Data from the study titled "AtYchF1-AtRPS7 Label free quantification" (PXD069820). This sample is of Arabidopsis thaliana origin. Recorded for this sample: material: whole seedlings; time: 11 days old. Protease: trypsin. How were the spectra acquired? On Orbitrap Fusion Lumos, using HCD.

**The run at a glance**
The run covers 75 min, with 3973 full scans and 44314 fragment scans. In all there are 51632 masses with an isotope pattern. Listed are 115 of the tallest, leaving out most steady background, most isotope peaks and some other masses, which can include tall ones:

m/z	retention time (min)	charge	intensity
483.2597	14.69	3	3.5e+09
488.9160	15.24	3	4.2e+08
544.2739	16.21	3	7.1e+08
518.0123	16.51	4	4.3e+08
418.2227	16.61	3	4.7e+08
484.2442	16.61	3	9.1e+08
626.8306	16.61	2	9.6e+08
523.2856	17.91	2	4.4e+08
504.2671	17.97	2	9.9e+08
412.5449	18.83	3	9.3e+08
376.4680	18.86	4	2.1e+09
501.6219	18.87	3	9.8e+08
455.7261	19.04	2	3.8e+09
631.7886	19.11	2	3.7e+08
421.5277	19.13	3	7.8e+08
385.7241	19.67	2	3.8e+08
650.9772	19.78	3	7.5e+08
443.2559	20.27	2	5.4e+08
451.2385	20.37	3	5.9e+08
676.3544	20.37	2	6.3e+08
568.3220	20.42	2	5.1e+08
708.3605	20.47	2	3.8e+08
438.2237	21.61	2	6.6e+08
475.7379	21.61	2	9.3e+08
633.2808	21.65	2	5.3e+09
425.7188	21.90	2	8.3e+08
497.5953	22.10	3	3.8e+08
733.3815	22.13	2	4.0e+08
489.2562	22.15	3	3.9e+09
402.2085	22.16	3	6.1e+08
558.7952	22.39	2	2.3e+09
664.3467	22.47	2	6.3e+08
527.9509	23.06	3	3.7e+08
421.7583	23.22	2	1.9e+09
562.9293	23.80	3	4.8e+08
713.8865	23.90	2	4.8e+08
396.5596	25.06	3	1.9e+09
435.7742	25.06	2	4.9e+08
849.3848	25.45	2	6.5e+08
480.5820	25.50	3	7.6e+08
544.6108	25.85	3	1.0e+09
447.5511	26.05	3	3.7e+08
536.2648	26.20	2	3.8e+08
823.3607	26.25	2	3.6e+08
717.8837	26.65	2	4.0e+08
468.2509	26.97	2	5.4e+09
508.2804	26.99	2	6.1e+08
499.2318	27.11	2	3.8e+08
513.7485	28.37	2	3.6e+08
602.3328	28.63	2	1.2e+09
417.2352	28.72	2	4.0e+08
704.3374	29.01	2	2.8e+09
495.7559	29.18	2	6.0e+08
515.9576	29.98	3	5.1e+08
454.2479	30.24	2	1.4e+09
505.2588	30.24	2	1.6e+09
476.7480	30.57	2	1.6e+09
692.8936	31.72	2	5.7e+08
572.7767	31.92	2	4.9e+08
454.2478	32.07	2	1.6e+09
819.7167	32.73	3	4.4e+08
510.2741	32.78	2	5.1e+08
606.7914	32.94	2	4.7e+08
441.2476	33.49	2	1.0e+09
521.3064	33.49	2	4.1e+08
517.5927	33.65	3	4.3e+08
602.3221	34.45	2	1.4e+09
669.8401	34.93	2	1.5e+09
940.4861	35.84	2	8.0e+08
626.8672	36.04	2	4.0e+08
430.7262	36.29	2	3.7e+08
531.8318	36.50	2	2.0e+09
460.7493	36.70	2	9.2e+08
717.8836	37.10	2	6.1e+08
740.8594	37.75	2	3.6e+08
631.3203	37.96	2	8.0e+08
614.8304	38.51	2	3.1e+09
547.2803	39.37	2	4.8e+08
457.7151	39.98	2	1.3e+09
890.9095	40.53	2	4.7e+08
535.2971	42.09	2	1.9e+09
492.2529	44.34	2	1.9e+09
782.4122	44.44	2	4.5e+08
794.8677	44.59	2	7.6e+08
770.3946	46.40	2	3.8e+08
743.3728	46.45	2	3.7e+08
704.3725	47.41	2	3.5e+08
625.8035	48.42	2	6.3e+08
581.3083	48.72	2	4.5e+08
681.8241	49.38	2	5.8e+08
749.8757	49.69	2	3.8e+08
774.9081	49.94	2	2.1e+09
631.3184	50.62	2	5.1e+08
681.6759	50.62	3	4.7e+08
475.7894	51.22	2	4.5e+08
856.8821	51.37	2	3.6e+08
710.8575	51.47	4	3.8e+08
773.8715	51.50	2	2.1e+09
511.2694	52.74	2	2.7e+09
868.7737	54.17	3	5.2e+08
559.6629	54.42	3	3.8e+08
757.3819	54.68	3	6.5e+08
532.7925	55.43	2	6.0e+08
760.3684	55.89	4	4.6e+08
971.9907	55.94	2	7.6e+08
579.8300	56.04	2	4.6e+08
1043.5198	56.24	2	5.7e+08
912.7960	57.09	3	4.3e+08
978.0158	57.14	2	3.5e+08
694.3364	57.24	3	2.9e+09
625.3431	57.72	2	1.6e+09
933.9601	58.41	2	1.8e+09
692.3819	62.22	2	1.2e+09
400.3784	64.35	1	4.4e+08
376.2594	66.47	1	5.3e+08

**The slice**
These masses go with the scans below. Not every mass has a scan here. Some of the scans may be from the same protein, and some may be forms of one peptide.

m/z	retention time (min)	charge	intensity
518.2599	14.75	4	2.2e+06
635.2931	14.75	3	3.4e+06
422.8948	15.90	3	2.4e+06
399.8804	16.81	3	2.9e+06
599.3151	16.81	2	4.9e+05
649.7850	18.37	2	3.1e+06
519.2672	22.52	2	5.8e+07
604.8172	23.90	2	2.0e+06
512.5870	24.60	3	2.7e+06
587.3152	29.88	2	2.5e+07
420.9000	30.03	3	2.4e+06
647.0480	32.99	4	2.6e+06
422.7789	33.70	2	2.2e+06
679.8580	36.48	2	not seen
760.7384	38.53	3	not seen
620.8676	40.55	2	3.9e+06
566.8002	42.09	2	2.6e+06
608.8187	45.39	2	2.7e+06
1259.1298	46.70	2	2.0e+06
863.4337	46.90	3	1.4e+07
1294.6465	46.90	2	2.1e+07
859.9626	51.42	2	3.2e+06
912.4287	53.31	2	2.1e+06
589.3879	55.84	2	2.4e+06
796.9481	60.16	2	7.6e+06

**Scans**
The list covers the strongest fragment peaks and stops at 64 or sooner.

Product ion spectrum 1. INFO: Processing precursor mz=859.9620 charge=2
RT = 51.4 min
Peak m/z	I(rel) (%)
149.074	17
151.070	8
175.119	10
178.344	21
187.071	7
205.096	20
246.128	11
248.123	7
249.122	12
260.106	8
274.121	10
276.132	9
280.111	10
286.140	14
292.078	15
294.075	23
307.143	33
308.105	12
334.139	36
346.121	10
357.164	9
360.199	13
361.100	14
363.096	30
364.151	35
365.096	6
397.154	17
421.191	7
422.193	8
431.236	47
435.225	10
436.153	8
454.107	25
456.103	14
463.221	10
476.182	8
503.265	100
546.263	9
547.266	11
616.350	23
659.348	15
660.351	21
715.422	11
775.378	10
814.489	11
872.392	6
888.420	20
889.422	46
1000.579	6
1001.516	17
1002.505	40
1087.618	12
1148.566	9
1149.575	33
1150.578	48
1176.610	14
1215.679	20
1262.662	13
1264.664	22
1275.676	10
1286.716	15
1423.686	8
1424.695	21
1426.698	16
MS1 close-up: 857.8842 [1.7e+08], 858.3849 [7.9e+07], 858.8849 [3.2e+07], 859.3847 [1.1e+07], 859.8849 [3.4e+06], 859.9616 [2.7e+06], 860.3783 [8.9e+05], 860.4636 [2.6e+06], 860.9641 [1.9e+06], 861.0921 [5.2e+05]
What each peak is:
307.143: y2
503.265: y4
616.350: y5
715.422: y6
814.489: y7
1000.579: y9
1087.618: y10
1215.679: y12
1286.716: y13
205.096: b2
334.139: b3
286.140: int GEV
Call: FGEVAGASSVVVLPVC[+57.0215]K
Confidence in the match: confident
From: Rubisco accumulation factor 1.1, chloroplastic (RAF1.1, Q9LKR8)

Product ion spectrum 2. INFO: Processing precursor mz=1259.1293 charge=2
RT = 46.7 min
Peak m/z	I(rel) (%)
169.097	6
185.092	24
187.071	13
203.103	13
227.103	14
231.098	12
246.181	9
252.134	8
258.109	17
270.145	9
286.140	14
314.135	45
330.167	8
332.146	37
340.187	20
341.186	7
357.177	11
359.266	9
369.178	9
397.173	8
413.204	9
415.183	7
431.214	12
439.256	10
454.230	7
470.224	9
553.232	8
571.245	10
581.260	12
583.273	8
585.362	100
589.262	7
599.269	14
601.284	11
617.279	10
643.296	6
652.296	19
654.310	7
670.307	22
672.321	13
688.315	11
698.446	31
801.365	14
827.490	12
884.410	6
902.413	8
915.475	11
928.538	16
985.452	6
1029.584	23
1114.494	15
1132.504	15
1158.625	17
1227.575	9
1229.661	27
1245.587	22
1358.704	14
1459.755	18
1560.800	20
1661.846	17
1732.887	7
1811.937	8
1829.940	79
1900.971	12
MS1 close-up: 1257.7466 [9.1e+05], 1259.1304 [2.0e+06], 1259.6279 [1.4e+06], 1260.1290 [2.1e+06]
What each peak is:
246.181: y2
359.266: y3
585.362: y5
698.446: y6
827.490: y7
928.538: y8
1029.584: y9
1158.625: y10
1229.661: y11
1358.704: y12
1459.755: y13
1560.800: y14
1661.846: y15
1732.887: y16
1829.940: y17
915.475: y17++
1900.971: y18
203.103: b2
332.146: b3
431.214: b4
617.279: b6
688.315: b7
1811.937: y17-H2O
185.092: b2-H2O
314.135: b3-H2O
413.204: b4-H2O
470.224: b5-H2O
599.269: b6-H2O
670.307: b7-H2O
169.097: int AP
187.071: int GE
227.103: int PE
231.098: int TE
252.134: int PAT-H2O
258.109: int GEA
270.145: int PAT
286.140: int EVG
330.167: int TEV
340.187: int ELP
357.177: int VGEA
369.178: int EAPA
415.183: int EVGE
439.256: int PEIV
601.284: int PATTTE
Call: TTEVGEAPATTTEAETTELPEIVK
Confidence in the match: confident
From: Protein CURVATURE THYLAKOID 1B, chloroplastic (CURT1B, Q8LCA1)

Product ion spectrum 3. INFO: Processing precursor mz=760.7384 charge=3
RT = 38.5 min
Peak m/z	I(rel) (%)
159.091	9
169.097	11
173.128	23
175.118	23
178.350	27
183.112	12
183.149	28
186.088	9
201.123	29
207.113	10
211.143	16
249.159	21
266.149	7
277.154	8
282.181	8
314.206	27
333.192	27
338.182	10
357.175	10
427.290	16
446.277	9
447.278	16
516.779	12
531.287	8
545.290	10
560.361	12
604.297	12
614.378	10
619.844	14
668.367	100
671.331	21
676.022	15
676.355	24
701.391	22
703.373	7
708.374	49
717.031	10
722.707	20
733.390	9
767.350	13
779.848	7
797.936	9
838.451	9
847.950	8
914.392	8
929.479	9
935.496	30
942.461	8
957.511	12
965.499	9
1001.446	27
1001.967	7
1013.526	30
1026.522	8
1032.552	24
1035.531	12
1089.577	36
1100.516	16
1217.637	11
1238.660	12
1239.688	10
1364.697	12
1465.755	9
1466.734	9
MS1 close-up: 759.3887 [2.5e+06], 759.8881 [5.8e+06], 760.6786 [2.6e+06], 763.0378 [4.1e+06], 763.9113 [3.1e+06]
What each peak is: none made
Call: unknown

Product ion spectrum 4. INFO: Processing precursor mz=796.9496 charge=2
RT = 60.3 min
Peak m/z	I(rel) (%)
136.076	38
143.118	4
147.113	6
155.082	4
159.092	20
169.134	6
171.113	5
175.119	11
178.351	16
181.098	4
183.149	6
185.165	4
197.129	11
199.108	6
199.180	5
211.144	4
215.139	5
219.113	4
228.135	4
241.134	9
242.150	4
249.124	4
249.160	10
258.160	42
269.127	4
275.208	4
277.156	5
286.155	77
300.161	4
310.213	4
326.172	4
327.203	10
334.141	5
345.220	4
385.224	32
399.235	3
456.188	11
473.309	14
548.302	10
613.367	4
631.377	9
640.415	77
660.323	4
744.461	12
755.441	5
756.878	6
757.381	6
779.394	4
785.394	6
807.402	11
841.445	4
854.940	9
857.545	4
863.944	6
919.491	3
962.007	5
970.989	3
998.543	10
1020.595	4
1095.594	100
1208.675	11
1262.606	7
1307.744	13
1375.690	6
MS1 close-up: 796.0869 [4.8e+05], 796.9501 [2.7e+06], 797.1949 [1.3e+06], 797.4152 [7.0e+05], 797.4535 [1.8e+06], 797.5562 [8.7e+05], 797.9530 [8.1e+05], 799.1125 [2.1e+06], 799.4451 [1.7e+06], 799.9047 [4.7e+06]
What each peak is:
175.119: y1
640.415: y6
755.441: y7
998.543: y9
1095.594: y10
548.302: y10++
1208.675: y11
1307.744: y12
286.155: b2
385.224: b3
258.160: a2
143.118: int VA-CO
155.082: int PG
169.134: int PV-CO
171.113: int VA
183.149: int LP-CO
197.129: int PV
211.144: int LP
310.213: int VLP
456.188: int PGWD
159.092: imm. W
Call: WVVLPGWDPVVAVR
Confidence in the match: confident
From: Rubisco accumulation factor 1.1, chloroplastic (RAF1.1, Q9LKR8)
Probable co-eluting peptide: YLASDHFTLVDLHTIPVIQYLLGTPTKK [z=4] - y1 147.113, y2 275.208, b2 277.156, y4 473.309, y6 631.377, y7 744.461, y8 857.545, b11 1262.606, b12 1375.690

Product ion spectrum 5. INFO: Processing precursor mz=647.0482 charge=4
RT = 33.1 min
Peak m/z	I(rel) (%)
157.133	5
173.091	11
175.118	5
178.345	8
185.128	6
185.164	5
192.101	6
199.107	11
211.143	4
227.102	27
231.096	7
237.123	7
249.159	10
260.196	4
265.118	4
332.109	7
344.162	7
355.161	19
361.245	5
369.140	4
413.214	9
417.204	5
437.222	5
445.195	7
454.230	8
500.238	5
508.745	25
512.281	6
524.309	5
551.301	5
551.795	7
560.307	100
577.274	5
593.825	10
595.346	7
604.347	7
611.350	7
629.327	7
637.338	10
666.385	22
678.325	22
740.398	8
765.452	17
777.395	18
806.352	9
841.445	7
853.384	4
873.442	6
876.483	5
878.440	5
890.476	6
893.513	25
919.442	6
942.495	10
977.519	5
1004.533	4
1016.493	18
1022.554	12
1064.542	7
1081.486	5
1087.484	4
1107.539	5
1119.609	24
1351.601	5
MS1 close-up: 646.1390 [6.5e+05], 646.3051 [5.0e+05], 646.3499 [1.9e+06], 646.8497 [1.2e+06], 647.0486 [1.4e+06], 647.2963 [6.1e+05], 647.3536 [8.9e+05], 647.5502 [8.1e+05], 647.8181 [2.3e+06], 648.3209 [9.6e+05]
What each peak is:
413.214: y3
512.281: y4
611.350: y5
740.398: y6
841.445: y7
942.495: y8
265.118: b2
1351.601: b11
1087.484: y18-H2O++
237.123: a2
Call: YTENEIHSVYDYETTEVVHEK
Confidence in the match: probable
From: Inositol-3-phosphate synthase isozyme 1 (IPS1, P42801)
Probable co-eluting peptide: ATPEQVAAYTLK [z=2] - b2 173.091, y2 260.196, y3 361.245, y4 524.309, y5 595.346, y6 666.385, y7 765.452, y8 893.513, y9 1022.554, y10 1119.609

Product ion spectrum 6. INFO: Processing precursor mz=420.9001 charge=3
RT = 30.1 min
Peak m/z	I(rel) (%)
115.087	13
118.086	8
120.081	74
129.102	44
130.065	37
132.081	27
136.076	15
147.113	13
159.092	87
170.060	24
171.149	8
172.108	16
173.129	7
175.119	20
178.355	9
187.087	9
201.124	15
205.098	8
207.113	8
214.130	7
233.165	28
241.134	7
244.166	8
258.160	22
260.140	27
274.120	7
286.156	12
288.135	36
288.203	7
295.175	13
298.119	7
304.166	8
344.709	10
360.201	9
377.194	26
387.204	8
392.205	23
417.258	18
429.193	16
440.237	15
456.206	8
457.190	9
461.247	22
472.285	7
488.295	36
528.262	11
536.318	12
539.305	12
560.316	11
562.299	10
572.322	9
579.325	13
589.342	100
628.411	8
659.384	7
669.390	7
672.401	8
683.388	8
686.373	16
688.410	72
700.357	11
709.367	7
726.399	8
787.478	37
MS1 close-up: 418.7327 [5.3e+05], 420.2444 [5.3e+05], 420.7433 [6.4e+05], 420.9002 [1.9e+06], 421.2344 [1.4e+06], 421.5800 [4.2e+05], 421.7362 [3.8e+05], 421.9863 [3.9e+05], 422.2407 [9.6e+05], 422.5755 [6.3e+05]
What each peak is:
147.113: y1
417.258: y3
488.295: y4
589.342: y5
295.175: y5++
688.410: y6
344.709: y6++
787.478: y7
288.135: b2
129.102: y1-H2O
572.322: y5-NH3
456.206: b3-H2O
260.140: a2
387.204: int TWV
159.092: imm. W
Call: WTWVVTANRK
Confidence in the match: confident
From: Eukaryotic translation initiation factor isoform 4E (EIF(ISO)4E, O04663)

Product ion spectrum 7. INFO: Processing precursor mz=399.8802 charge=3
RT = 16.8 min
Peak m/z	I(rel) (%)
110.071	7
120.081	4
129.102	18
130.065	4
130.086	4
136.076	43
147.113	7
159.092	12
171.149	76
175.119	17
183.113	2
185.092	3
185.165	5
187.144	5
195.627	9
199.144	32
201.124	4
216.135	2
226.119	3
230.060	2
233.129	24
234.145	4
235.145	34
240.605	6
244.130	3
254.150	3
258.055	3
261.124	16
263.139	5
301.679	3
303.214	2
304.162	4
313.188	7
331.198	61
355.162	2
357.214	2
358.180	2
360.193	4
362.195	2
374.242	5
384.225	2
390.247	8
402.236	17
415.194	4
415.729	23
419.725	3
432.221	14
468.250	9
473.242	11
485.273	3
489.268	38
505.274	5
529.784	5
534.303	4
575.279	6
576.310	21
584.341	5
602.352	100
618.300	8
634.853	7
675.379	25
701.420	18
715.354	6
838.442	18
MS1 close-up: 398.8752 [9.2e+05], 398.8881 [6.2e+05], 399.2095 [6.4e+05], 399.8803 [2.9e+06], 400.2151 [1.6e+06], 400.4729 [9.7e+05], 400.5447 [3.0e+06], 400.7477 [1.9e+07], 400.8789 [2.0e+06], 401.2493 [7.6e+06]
What each peak is:
175.119: y1
303.214: y2
390.247: y3
195.627: y3++
505.274: y4
576.310: y5
675.379: y6
838.442: y7
419.725: y7++
468.250: y8++
263.139: b2
360.193: b3
235.145: a2
136.076: imm. Y
Call: YVPYVADSKR
Confidence in the match: confident
From: Inositol-3-phosphate synthase isozyme 1 (IPS1, P42801) (or a close relative)
Probable co-eluting peptide: KDIQPWQER [z=3] - b2 244.130, y2 304.162, b3 357.214, y3 432.221, b4 485.273, y4 618.300, y5 715.354

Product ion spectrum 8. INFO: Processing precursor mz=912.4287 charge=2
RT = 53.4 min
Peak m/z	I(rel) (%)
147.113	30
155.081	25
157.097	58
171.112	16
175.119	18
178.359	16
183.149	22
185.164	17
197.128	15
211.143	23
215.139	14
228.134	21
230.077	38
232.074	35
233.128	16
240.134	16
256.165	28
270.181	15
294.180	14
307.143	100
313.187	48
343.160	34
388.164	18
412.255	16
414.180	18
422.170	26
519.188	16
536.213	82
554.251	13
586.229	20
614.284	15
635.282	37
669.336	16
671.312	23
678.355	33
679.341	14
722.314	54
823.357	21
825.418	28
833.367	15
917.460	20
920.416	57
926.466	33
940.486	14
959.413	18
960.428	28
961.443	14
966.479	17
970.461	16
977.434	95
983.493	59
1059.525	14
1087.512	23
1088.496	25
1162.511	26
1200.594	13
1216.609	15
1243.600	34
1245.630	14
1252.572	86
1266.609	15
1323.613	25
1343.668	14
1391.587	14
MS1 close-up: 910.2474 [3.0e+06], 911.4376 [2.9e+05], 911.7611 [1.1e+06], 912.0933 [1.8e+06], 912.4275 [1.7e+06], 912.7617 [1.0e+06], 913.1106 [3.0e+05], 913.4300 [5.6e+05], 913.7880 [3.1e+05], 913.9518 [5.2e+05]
What each peak is:
147.113: y1
294.180: y2
1252.572: y10
1323.613: y11
232.074: b2
388.164: b4
669.336: b7
Call: AC[+57.0215]VGLAPENNMIMEFK
Confidence in the match: probable
From: Inositol-3-phosphate synthase isozyme 1 (IPS1, P42801)

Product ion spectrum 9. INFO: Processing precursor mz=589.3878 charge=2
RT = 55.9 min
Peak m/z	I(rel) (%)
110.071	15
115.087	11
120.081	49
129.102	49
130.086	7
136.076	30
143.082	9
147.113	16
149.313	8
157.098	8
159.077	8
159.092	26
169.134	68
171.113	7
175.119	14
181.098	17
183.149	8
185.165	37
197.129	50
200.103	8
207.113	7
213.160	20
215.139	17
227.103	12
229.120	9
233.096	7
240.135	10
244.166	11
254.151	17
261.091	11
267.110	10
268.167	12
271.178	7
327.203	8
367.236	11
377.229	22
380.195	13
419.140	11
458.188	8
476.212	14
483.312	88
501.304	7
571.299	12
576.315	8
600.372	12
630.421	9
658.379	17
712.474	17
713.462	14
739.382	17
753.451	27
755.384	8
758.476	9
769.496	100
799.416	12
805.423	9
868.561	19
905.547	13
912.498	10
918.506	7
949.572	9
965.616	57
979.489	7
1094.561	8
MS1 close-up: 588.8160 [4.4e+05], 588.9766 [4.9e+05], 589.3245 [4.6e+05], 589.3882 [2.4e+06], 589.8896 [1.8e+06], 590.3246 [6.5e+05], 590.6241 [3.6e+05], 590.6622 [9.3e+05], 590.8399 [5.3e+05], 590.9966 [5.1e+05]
What each peak is:
175.119: y1
712.474: y6
769.496: y7
868.561: y8
965.616: y9
483.312: y9++
213.160: b2
271.178: y2-NH3
185.165: a2
254.151: int PVG
268.167: int GPL
367.236: int VGPL
Call: IVPVGPLLTLR
Confidence in the match: confident
From: UDP-glycosyltransferase 75D1 (UGT75D1, O23406)
Probable co-eluting peptide: EHLPVYIIDLMVGHK [z=3] - y1 147.113, b2 267.110, b3 380.195, y5 571.299, b5 576.315, b6 739.382, y7 799.416, y8 912.498

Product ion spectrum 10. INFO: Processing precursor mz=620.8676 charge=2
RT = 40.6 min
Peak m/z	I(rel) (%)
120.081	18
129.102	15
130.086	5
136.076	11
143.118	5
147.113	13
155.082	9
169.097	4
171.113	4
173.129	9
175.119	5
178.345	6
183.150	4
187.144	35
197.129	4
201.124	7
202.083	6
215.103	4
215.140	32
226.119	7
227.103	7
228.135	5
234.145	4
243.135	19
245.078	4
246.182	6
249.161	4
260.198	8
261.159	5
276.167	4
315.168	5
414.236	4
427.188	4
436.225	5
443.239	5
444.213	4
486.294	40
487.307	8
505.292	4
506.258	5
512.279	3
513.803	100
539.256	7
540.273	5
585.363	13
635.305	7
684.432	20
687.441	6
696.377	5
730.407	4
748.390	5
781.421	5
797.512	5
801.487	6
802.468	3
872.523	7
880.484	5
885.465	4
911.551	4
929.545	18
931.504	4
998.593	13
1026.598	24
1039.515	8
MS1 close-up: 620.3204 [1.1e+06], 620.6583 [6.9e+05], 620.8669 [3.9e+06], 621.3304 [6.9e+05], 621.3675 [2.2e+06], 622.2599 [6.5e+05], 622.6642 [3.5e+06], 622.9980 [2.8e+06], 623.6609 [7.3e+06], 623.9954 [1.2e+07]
What each peak is:
147.113: y1
246.182: y2
687.441: y6
801.487: y7
872.523: y8
929.545: y9
1026.598: y10
513.803: y10++
215.140: b2
129.102: y1-H2O
130.086: y1-NH3
505.292: y10-NH3++
197.129: b2-H2O
187.144: a2
155.082: int PG
173.129: int SL-CO
201.124: int SL
202.083: int NS
226.119: int PGA
228.135: int QV
315.168: int NSL
Call: TLPGANSLLQVK
Confidence in the match: confident
From: RNA-binding protein BRN1 (BRN1, Q8LFS6)

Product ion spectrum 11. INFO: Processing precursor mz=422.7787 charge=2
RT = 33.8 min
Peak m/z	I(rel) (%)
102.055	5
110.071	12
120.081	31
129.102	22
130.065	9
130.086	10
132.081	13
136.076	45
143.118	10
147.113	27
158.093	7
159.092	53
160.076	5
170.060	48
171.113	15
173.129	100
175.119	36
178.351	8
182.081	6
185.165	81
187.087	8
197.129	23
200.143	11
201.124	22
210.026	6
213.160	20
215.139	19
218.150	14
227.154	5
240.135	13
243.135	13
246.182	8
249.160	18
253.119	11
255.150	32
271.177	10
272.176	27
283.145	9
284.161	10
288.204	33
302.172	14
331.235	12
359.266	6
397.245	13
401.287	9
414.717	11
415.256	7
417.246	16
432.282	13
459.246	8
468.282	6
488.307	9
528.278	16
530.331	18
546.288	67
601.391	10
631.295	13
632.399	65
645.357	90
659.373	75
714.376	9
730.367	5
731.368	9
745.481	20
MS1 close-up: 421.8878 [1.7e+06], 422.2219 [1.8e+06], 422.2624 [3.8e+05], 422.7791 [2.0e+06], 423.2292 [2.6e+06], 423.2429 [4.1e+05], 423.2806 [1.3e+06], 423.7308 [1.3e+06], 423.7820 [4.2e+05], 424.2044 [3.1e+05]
What each peak is:
147.113: y1
218.150: y2
331.235: y3
432.282: y4
632.399: y6
745.481: y7
213.160: b2
129.102: y1-H2O
130.086: y1-NH3
201.124: y2-NH3
415.256: y4-NH3
185.165: a2
284.161: int SLT-H2O
302.172: int SLT
Call: VLSLTLAK
Confidence in the match: confident
From: Ureidoglycolate hydrolase (UAH, Q8VXY9)

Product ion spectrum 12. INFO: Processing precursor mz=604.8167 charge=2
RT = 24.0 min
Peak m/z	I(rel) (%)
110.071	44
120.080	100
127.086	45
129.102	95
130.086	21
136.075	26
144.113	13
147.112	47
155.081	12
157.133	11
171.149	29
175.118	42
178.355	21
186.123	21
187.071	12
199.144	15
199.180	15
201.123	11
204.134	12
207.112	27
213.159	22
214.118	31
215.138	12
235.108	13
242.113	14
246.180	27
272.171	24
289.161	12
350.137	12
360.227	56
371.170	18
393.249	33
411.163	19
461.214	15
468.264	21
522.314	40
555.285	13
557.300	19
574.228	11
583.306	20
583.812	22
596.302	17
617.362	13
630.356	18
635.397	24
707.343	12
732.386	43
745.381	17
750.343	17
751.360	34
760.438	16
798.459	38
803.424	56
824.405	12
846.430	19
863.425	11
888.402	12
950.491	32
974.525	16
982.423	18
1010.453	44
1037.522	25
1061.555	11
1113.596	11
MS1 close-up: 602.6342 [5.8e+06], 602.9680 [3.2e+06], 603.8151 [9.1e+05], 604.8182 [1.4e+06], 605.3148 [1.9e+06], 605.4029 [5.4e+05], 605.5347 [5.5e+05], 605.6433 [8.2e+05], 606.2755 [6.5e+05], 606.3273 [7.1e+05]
What each peak is:
147.112: y1
617.362: y6
732.386: y7
803.424: y8
950.491: y9
1037.522: y10
129.102: y1-H2O
130.086: y1-NH3
242.113: b2-NH3
144.113: a1
596.302: precursor-NH3++
120.080: imm. F
Call: K[+43.0058]SFADNATALK
Confidence in the match: probable
Lower-ranked matches: [+43.0058]-KSFADNATALK - unlikely
Same sequence; the site is what is uncertain.
From: Membrane-associated protein VIPP1, chloroplastic (VIPP1, O80796)

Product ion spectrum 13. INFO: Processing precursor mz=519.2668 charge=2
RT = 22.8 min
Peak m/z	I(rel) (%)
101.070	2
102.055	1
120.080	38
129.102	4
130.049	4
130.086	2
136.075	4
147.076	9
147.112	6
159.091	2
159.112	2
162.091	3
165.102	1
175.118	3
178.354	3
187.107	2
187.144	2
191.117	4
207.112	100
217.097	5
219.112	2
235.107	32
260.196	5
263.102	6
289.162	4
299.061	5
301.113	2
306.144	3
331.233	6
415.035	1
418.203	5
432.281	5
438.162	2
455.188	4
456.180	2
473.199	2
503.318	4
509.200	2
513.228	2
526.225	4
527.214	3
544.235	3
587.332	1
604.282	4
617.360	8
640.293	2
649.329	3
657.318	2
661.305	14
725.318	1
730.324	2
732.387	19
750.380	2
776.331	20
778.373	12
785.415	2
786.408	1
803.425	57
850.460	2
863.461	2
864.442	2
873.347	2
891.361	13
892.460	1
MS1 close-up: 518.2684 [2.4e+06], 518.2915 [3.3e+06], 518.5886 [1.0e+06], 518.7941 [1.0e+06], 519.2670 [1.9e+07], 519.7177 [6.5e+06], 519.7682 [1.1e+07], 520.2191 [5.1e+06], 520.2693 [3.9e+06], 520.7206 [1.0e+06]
Relative to scan 12, the neutral mass is about 171.10 Da lighter. Recurring here: scan 12's y1, y6, y7 and y8.
What each peak is:
147.112: y1
260.196: y2
331.233: y3
432.281: y4
503.318: y5
617.360: y6
732.387: y7
803.425: y8
235.107: b2
306.144: b3
129.102: y1-H2O
130.086: y1-NH3
785.415: y8-H2O
217.097: b2-H2O
207.112: a2
191.117: int FA-CO
219.112: int FA
301.113: int ADN
120.080: imm. F
Call: SFADNATALK
Confidence in the match: confident
From: Membrane-associated protein VIPP1, chloroplastic (VIPP1, O80796)
Probable co-eluting peptide: FDDGWENR [z=2] - y1 175.118, b2 263.102, y2 289.162, y3 418.203, y4 604.282, y5 661.305, y6 776.331, y7 891.361

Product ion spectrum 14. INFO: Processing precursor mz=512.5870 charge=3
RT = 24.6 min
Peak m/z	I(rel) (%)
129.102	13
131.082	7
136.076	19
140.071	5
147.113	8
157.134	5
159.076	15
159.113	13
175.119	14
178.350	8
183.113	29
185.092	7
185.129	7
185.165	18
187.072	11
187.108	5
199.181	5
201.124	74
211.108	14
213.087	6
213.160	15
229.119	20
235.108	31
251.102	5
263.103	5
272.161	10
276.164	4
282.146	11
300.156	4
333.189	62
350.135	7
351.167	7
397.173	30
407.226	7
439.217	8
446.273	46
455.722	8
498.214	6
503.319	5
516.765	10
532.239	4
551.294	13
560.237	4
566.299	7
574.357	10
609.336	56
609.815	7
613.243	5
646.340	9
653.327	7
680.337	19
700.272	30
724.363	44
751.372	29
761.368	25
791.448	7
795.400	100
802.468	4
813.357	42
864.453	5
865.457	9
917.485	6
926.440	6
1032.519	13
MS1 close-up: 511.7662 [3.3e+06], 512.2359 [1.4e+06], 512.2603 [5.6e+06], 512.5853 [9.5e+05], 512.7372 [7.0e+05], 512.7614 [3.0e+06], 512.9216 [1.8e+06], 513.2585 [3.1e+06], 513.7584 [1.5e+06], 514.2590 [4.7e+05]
What each peak is:
147.113: y1
503.319: y4
574.357: y5
802.468: y7
1032.519: y9
516.765: y9++
566.299: y10++
609.815: y11++
653.327: y12++
129.102: y1-H2O
213.087: b2-H2O
Call: ETSSVDDDLADLKK
Confidence in the match: probable
From: Membrane-associated protein VIPP1, chloroplastic (VIPP1, O80796)

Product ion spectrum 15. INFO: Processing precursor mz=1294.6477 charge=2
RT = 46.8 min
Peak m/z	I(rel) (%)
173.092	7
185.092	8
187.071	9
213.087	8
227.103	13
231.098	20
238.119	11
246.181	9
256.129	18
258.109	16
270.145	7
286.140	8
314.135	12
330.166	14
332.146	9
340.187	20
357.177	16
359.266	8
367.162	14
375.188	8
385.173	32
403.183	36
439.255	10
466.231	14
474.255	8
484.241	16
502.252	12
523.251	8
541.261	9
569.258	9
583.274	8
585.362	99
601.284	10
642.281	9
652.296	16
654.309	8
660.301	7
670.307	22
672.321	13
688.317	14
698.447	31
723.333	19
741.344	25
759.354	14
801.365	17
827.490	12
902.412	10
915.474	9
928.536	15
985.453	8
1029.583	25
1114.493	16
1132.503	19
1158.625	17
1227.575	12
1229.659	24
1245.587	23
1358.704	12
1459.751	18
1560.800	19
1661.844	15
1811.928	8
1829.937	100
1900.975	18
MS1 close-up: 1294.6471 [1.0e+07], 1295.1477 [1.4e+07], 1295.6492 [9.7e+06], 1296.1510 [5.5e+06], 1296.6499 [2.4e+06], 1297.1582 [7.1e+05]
Relative to scan 2, this peptide measures about 71.04 Da heavier. Recurring here: that scan's y11, y12, y13, y14, y15, y17, y17++ and y18. Shifted by that mass: that scan's b3 to 403.183 (b4 here), b4 to 502.252 (b5 here), b6 to 688.317 (b7 here), b7 to 759.354 (b8 here).
What each peak is:
246.181: y2
359.266: y3
585.362: y5
698.447: y6
827.490: y7
928.536: y8
1029.583: y9
1158.625: y10
1229.659: y11
1358.704: y12
1459.751: y13
1560.800: y14
1661.844: y15
1829.937: y17
915.474: y17++
1900.975: y18
173.092: b2
403.183: b4
502.252: b5
688.317: b7
759.354: b8
1811.928: y17-H2O
256.129: b3-H2O
385.173: b4-H2O
484.241: b5-H2O
541.261: b6-H2O
670.307: b7-H2O
741.344: b8-H2O
375.188: a4
474.255: a5
187.071: int GE
213.087: int TE-H2O
227.103: int PE
231.098: int TE
258.109: int GEA
270.145: int PAT
286.140: int EVG
314.135: int TTE-H2O
330.166: int TEV
332.146: int TTE
340.187: int ELP
357.177: int VGEA
439.255: int PEIV
601.284: int PATTTE
Call: ATTEVGEAPATTTEAETTELPEIVK
Confidence in the match: confident
From: Protein CURVATURE THYLAKOID 1B, chloroplastic (CURT1B, Q8LCA1)

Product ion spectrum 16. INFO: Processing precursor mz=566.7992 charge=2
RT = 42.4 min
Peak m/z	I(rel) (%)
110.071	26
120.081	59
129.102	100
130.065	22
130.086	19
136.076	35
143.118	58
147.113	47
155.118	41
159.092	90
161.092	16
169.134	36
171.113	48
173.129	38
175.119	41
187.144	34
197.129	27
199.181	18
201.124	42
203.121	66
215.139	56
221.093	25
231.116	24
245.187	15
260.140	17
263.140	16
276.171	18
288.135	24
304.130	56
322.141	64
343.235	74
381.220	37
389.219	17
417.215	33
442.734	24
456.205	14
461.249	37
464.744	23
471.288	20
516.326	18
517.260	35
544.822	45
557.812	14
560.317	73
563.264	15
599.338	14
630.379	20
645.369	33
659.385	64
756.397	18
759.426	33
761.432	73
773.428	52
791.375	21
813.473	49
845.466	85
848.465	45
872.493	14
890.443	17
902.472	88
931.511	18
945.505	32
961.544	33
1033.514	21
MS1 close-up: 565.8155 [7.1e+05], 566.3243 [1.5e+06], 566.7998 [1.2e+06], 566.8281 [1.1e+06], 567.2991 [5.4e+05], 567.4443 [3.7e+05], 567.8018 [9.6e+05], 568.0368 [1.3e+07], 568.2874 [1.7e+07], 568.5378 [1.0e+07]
Relative to scan 6, this peptide measures about 128.09 Da lighter. Shared peaks include scan 6's b2. Shifted by that mass: that scan's y5 to 461.249 (y4 here), y6 to 560.317 (y5 here), y7 to 659.385 (y6 here).
What each peak is:
175.119: y1
461.249: y4
560.317: y5
659.385: y6
845.466: y7
288.135: b2
456.205: b3-H2O
260.140: a2
159.092: imm. W
Call: WTWVVTANR
Confidence in the match: confident
From: Eukaryotic translation initiation factor isoform 4E (EIF(ISO)4E, O04663)

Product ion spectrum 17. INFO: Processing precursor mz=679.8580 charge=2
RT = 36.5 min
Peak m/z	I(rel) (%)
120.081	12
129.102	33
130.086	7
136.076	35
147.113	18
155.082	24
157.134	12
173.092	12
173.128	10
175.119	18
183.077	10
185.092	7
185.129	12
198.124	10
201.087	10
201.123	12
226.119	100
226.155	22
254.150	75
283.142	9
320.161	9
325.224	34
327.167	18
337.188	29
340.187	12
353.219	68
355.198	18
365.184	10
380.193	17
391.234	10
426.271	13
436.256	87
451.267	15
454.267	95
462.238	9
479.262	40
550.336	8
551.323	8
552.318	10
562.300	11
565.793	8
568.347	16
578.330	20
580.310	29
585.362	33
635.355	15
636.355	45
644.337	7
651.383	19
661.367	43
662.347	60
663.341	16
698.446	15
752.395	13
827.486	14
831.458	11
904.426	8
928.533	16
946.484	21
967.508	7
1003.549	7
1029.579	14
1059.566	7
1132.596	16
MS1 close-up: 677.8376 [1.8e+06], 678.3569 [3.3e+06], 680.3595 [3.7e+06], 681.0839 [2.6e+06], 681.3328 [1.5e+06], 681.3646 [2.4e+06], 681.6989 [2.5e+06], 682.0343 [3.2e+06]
Against scan 2, the neutral mass is about 1158.54 Da lighter. Shared peaks include that scan's y5, y6, y7, y8 and y9.
What each peak is:
147.113: y1
585.362: y5
698.446: y6
827.486: y7
928.533: y8
1029.579: y9
201.087: b2
129.102: y1-H2O
130.086: y1-NH3
183.077: b2-H2O
173.092: a2
Call: EAETTELPEIVK
Confidence in the match: probable
From: Protein CURVATURE THYLAKOID 1B, chloroplastic (CURT1B, Q8LCA1)

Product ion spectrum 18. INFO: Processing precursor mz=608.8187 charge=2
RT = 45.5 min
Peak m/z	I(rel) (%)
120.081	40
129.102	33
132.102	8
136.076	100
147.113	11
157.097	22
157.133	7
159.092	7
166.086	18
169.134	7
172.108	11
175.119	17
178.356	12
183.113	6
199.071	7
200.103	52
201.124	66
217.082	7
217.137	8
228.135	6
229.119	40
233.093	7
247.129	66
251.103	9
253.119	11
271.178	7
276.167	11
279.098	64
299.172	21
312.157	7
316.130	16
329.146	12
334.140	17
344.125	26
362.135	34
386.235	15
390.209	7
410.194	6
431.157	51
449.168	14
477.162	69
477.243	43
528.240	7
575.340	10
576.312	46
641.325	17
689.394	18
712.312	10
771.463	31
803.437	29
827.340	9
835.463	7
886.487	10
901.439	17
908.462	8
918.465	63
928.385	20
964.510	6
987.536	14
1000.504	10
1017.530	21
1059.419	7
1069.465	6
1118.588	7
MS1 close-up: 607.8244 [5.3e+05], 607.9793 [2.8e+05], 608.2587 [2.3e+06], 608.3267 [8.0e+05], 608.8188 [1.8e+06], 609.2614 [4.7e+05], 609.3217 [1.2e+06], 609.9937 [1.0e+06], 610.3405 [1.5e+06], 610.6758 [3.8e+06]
What each peak is:
175.119: y1
276.167: y2
390.209: y3
477.243: y4
576.312: y5
689.394: y6
803.437: y7
918.465: y8
1017.530: y9
200.103: b2
299.172: b3
528.240: b5
641.325: b6
901.439: y8-NH3
1000.504: y9-NH3
172.108: a2
271.178: a3
329.146: int VDN
Call: [+43.0058]-GVVDNLVSNTR
Confidence in the match: probable
From: Membrane-associated protein VIPP1, chloroplastic (VIPP1, O80796)

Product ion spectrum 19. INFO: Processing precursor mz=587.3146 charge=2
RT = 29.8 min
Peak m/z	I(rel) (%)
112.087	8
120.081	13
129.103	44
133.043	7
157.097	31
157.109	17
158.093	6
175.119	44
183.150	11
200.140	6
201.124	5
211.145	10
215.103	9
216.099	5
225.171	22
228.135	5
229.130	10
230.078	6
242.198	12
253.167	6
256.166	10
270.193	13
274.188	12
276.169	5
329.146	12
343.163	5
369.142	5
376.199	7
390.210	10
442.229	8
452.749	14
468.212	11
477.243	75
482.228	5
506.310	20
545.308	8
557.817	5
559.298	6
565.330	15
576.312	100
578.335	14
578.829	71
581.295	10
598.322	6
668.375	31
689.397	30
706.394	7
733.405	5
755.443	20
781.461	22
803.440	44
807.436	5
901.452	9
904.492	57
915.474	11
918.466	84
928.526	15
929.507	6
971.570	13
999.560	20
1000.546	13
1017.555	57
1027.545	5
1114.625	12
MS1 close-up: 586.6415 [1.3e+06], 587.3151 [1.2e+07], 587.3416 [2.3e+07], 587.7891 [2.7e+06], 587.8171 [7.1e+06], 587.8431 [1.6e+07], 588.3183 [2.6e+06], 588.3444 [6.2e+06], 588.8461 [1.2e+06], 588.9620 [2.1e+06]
Against scan 18, this peptide measures about 43.01 Da lighter. Recurring here: that scan's y1, y2, y3, y4, y5, y6, y7 and y8. Shifted by that mass: that scan's b2 to 157.097, b3 to 256.166, b6 to 598.322.
What each peak is:
175.119: y1
276.169: y2
390.210: y3
477.243: y4
576.312: y5
689.397: y6
803.440: y7
918.466: y8
157.097: b2
256.166: b3
598.322: b6
157.109: y1-H2O
158.093: y1-NH3
468.212: b5-NH3
581.295: b6-NH3
129.103: a2
200.140: int NL-CO
215.103: int VD
216.099: int NT
228.135: int NL
230.078: int DN
329.146: int VDN
343.163: int DNL
442.229: int VDNL
112.087: imm. R-NH3
Call: GVVDNLVSNTR
Confidence in the match: confident
From: Membrane-associated protein VIPP1, chloroplastic (VIPP1, O80796)
Probable co-eluting peptide: RIPTAELFAR [z=2] - b2 270.193, y4 506.310, b6 668.375, y6 706.394, b7 781.461, y7 807.436, y8 904.492, b8 928.526, b9 999.560

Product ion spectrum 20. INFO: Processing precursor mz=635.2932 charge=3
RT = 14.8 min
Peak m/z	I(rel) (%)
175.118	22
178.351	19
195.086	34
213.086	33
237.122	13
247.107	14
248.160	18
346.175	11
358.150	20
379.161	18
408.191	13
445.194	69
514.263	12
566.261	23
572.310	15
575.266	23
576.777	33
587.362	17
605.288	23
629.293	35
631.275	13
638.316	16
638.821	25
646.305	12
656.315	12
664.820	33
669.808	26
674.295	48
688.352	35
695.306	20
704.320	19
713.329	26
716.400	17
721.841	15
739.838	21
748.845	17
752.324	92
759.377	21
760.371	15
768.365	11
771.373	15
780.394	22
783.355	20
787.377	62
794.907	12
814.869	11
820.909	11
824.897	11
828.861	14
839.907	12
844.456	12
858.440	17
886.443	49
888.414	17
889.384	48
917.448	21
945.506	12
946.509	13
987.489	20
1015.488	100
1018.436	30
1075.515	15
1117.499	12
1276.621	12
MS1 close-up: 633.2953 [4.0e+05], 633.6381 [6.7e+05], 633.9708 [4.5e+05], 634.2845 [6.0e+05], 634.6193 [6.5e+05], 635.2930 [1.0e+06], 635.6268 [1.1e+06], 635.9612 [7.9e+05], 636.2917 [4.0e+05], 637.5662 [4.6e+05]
What each peak is:
248.160: y2
408.191: y3
566.261: y5
695.306: y6
752.324: y7
889.384: y8
445.194: y8++
1018.436: y9
1117.499: y10
514.263: b4
674.295: b5
787.377: b6
886.443: b7
1015.488: b8
576.777: b9++
605.288: b10++
669.808: b11++
713.329: b12++
748.845: b13++
828.861: b14++
704.320: b12-H2O++
739.838: b13-H2O++
987.489: a8
629.293: precursor-H2O+++
195.086: int HG
Call: LRDEC[+57.0215]IVEHGESAC[+57.0215]TK
Confidence in the match: confident
From: Cytochrome c oxidase copper chaperone 1 (COX17-1, Q9LJQ9) (or a close relative)

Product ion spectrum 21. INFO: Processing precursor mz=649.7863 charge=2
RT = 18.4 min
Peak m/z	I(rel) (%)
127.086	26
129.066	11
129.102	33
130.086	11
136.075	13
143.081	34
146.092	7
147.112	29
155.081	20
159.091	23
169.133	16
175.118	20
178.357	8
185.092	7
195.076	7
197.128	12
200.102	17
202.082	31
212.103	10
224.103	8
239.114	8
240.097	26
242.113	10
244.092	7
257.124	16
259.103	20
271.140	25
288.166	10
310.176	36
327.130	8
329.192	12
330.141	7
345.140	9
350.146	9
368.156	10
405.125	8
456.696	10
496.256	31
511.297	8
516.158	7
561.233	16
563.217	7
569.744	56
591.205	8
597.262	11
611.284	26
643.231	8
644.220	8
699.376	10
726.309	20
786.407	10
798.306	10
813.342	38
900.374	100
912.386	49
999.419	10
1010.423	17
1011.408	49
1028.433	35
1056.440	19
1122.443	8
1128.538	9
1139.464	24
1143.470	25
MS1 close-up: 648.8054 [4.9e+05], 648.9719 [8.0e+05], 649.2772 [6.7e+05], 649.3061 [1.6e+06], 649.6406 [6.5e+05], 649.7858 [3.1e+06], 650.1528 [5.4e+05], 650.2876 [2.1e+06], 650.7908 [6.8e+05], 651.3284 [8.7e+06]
What each peak is:
147.112: y1
310.176: y2
496.256: y3
611.284: y4
726.309: y5
813.342: y6
900.374: y7
1028.433: y8
143.081: b2
271.140: b3
129.102: y1-H2O
130.086: y1-NH3
1010.423: y8-H2O
1011.408: y8-NH3
1139.464: y9-NH3
569.744: y9-H2O++
200.102: int AQ
257.124: int QQ
405.125: int SSDD
136.075: imm. Y
159.091: imm. W
Call: AAQQSSDDWYK
Confidence in the match: confident
From: Membrane-associated protein VIPP1, chloroplastic (VIPP1, O80796)

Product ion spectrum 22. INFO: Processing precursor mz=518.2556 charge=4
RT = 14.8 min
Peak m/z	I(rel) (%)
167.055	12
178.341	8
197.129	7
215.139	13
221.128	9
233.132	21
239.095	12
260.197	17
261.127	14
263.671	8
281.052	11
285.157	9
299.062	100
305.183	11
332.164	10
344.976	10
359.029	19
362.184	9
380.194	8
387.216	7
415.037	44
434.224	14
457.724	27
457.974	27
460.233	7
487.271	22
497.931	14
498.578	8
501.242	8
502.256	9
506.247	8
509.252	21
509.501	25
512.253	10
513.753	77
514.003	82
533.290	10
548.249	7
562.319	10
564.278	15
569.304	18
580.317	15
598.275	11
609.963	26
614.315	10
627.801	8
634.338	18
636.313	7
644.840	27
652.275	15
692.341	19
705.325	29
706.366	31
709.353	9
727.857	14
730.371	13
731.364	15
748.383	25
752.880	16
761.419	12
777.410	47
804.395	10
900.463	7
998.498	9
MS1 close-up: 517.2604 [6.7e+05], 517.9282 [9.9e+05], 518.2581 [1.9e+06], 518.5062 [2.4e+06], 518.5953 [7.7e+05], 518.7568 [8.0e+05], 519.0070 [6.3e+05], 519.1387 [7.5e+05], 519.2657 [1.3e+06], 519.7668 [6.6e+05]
What each peak is:
260.197: y2
580.317: y9++
387.216: y9+++
644.840: y10++
709.353: y11++
752.880: y12++
502.256: y12+++
564.278: y14+++
609.963: y15+++
457.724: y15++++
380.194: b3
362.184: b3-H2O
548.249: b5-H2O
215.139: a2
513.753: precursor-H2O++++
514.003: precursor-NH3++++
457.974: y15++++ 13C
Call: ELHGESEEERVKEEEIK
Confidence in the match: probable
From: Rubisco accumulation factor 1.1, chloroplastic (RAF1.1, Q9LKR8)

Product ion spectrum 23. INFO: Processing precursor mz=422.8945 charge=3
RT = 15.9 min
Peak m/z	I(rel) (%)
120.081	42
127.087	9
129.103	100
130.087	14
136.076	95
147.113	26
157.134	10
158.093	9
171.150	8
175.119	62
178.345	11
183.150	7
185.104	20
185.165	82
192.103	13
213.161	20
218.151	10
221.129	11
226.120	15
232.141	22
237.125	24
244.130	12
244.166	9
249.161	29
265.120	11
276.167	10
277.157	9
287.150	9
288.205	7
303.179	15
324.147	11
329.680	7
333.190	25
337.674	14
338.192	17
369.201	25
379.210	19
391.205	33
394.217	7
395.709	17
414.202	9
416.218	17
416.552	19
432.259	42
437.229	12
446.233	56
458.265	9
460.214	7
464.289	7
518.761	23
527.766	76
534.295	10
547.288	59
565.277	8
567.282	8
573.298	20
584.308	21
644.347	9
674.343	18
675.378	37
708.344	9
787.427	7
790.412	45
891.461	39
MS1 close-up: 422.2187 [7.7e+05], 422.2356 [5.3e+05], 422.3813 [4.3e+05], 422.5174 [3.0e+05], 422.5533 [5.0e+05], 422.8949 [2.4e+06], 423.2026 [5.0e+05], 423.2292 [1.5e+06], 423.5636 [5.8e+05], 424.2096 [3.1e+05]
What each peak is:
175.119: y1
333.190: y3
432.259: y4
547.288: y5
675.378: y6
338.192: y6++
790.412: y7
395.709: y7++
891.461: y8
446.233: y8++
527.766: y9++
584.308: y10++
213.161: b2
158.093: y1-NH3
329.680: y6-NH3++
437.229: y8-H2O++
518.761: y9-H2O++
185.165: a2
237.125: int YT-CO
244.130: int DK
249.161: int LY-CO
265.120: int YT
277.157: int LY
136.076: imm. Y
Call: VLYTDKDVSAR
Confidence in the match: confident
From: Ureidoglycolate hydrolase (UAH, Q8VXY9)

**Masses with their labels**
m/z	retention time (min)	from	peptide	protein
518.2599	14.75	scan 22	ELHGESEEERVKEEEIK	RAF1.1
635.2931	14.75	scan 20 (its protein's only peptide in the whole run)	LRDEC[+57.0215]IVEHGESAC[+57.0215]TK	COX17-1 (or a close relative) (rests on one peptide)
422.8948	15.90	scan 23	VLYTDKDVSAR	UAH
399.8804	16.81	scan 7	YVPYVADSKR	IPS1 (or a close relative)
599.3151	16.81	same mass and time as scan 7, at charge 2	YVPYVADSKR	IPS1 (or a close relative)
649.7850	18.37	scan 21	AAQQSSDDWYK	VIPP1
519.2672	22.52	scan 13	SFADNATALK	VIPP1
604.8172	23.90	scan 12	K[+43.0058]SFADNATALK (site uncertain)	VIPP1
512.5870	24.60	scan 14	ETSSVDDDLADLKK	VIPP1
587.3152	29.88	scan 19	GVVDNLVSNTR	VIPP1
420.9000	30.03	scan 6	WTWVVTANRK	EIF(ISO)4E
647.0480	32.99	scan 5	YTENEIHSVYDYETTEVVHEK	IPS1
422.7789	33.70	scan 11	VLSLTLAK	UAH
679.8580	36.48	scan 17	EAETTELPEIVK	CURT1B
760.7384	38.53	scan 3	unlabelled	-
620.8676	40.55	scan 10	TLPGANSLLQVK	BRN1
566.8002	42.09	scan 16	WTWVVTANR	EIF(ISO)4E
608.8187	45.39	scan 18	[+43.0058]-GVVDNLVSNTR	VIPP1
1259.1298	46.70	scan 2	TTEVGEAPATTTEAETTELPEIVK	CURT1B
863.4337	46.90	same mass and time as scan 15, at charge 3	ATTEVGEAPATTTEAETTELPEIVK	CURT1B
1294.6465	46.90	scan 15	ATTEVGEAPATTTEAETTELPEIVK	CURT1B
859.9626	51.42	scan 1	FGEVAGASSVVVLPVC[+57.0215]K	RAF1.1
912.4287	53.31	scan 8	AC[+57.0215]VGLAPENNMIMEFK	IPS1
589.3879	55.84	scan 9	IVPVGPLLTLR	UGT75D1
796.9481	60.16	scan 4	WVVLPGWDPVVAVR	RAF1.1

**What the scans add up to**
- Scans 1, 4 and 22: 3 peptides of Rubisco accumulation factor 1.1, chloroplastic (RAF1.1, Q9LKR8). These scans cover residues 253-269, 280-296 and 329-342 of its 434 residues.
- Scans 2, 15 and 17: 3 peptides of Protein CURVATURE THYLAKOID 1B, chloroplastic (CURT1B, Q8LCA1). These scans cover residues 64-88 of its 174 residues.
- Scans 5, 7 and 8: 3 peptides of Inositol-3-phosphate synthase isozyme 1 (IPS1, P42801). These scans cover residues 15-35, 389-398 and 496-511 of its 511 residues. 1 of the peptides could also come from a close relative.
- Scans 6 and 16: 2 peptides of Eukaryotic translation initiation factor isoform 4E (EIF(ISO)4E, O04663). These scans cover residues 103-112 of its 198 residues.
- Scans 11 and 23: 2 peptides of Ureidoglycolate hydrolase (UAH, Q8VXY9). These scans cover residues 87-97 and 465-472 of its 476 residues.
- Scans 12, 13, 14, 18, 19 and 21: 5 peptides of Membrane-associated protein VIPP1, chloroplastic (VIPP1, O80796). These scans cover residues 134-144, 166-176, 184-194 and 272-285 of its 330 residues.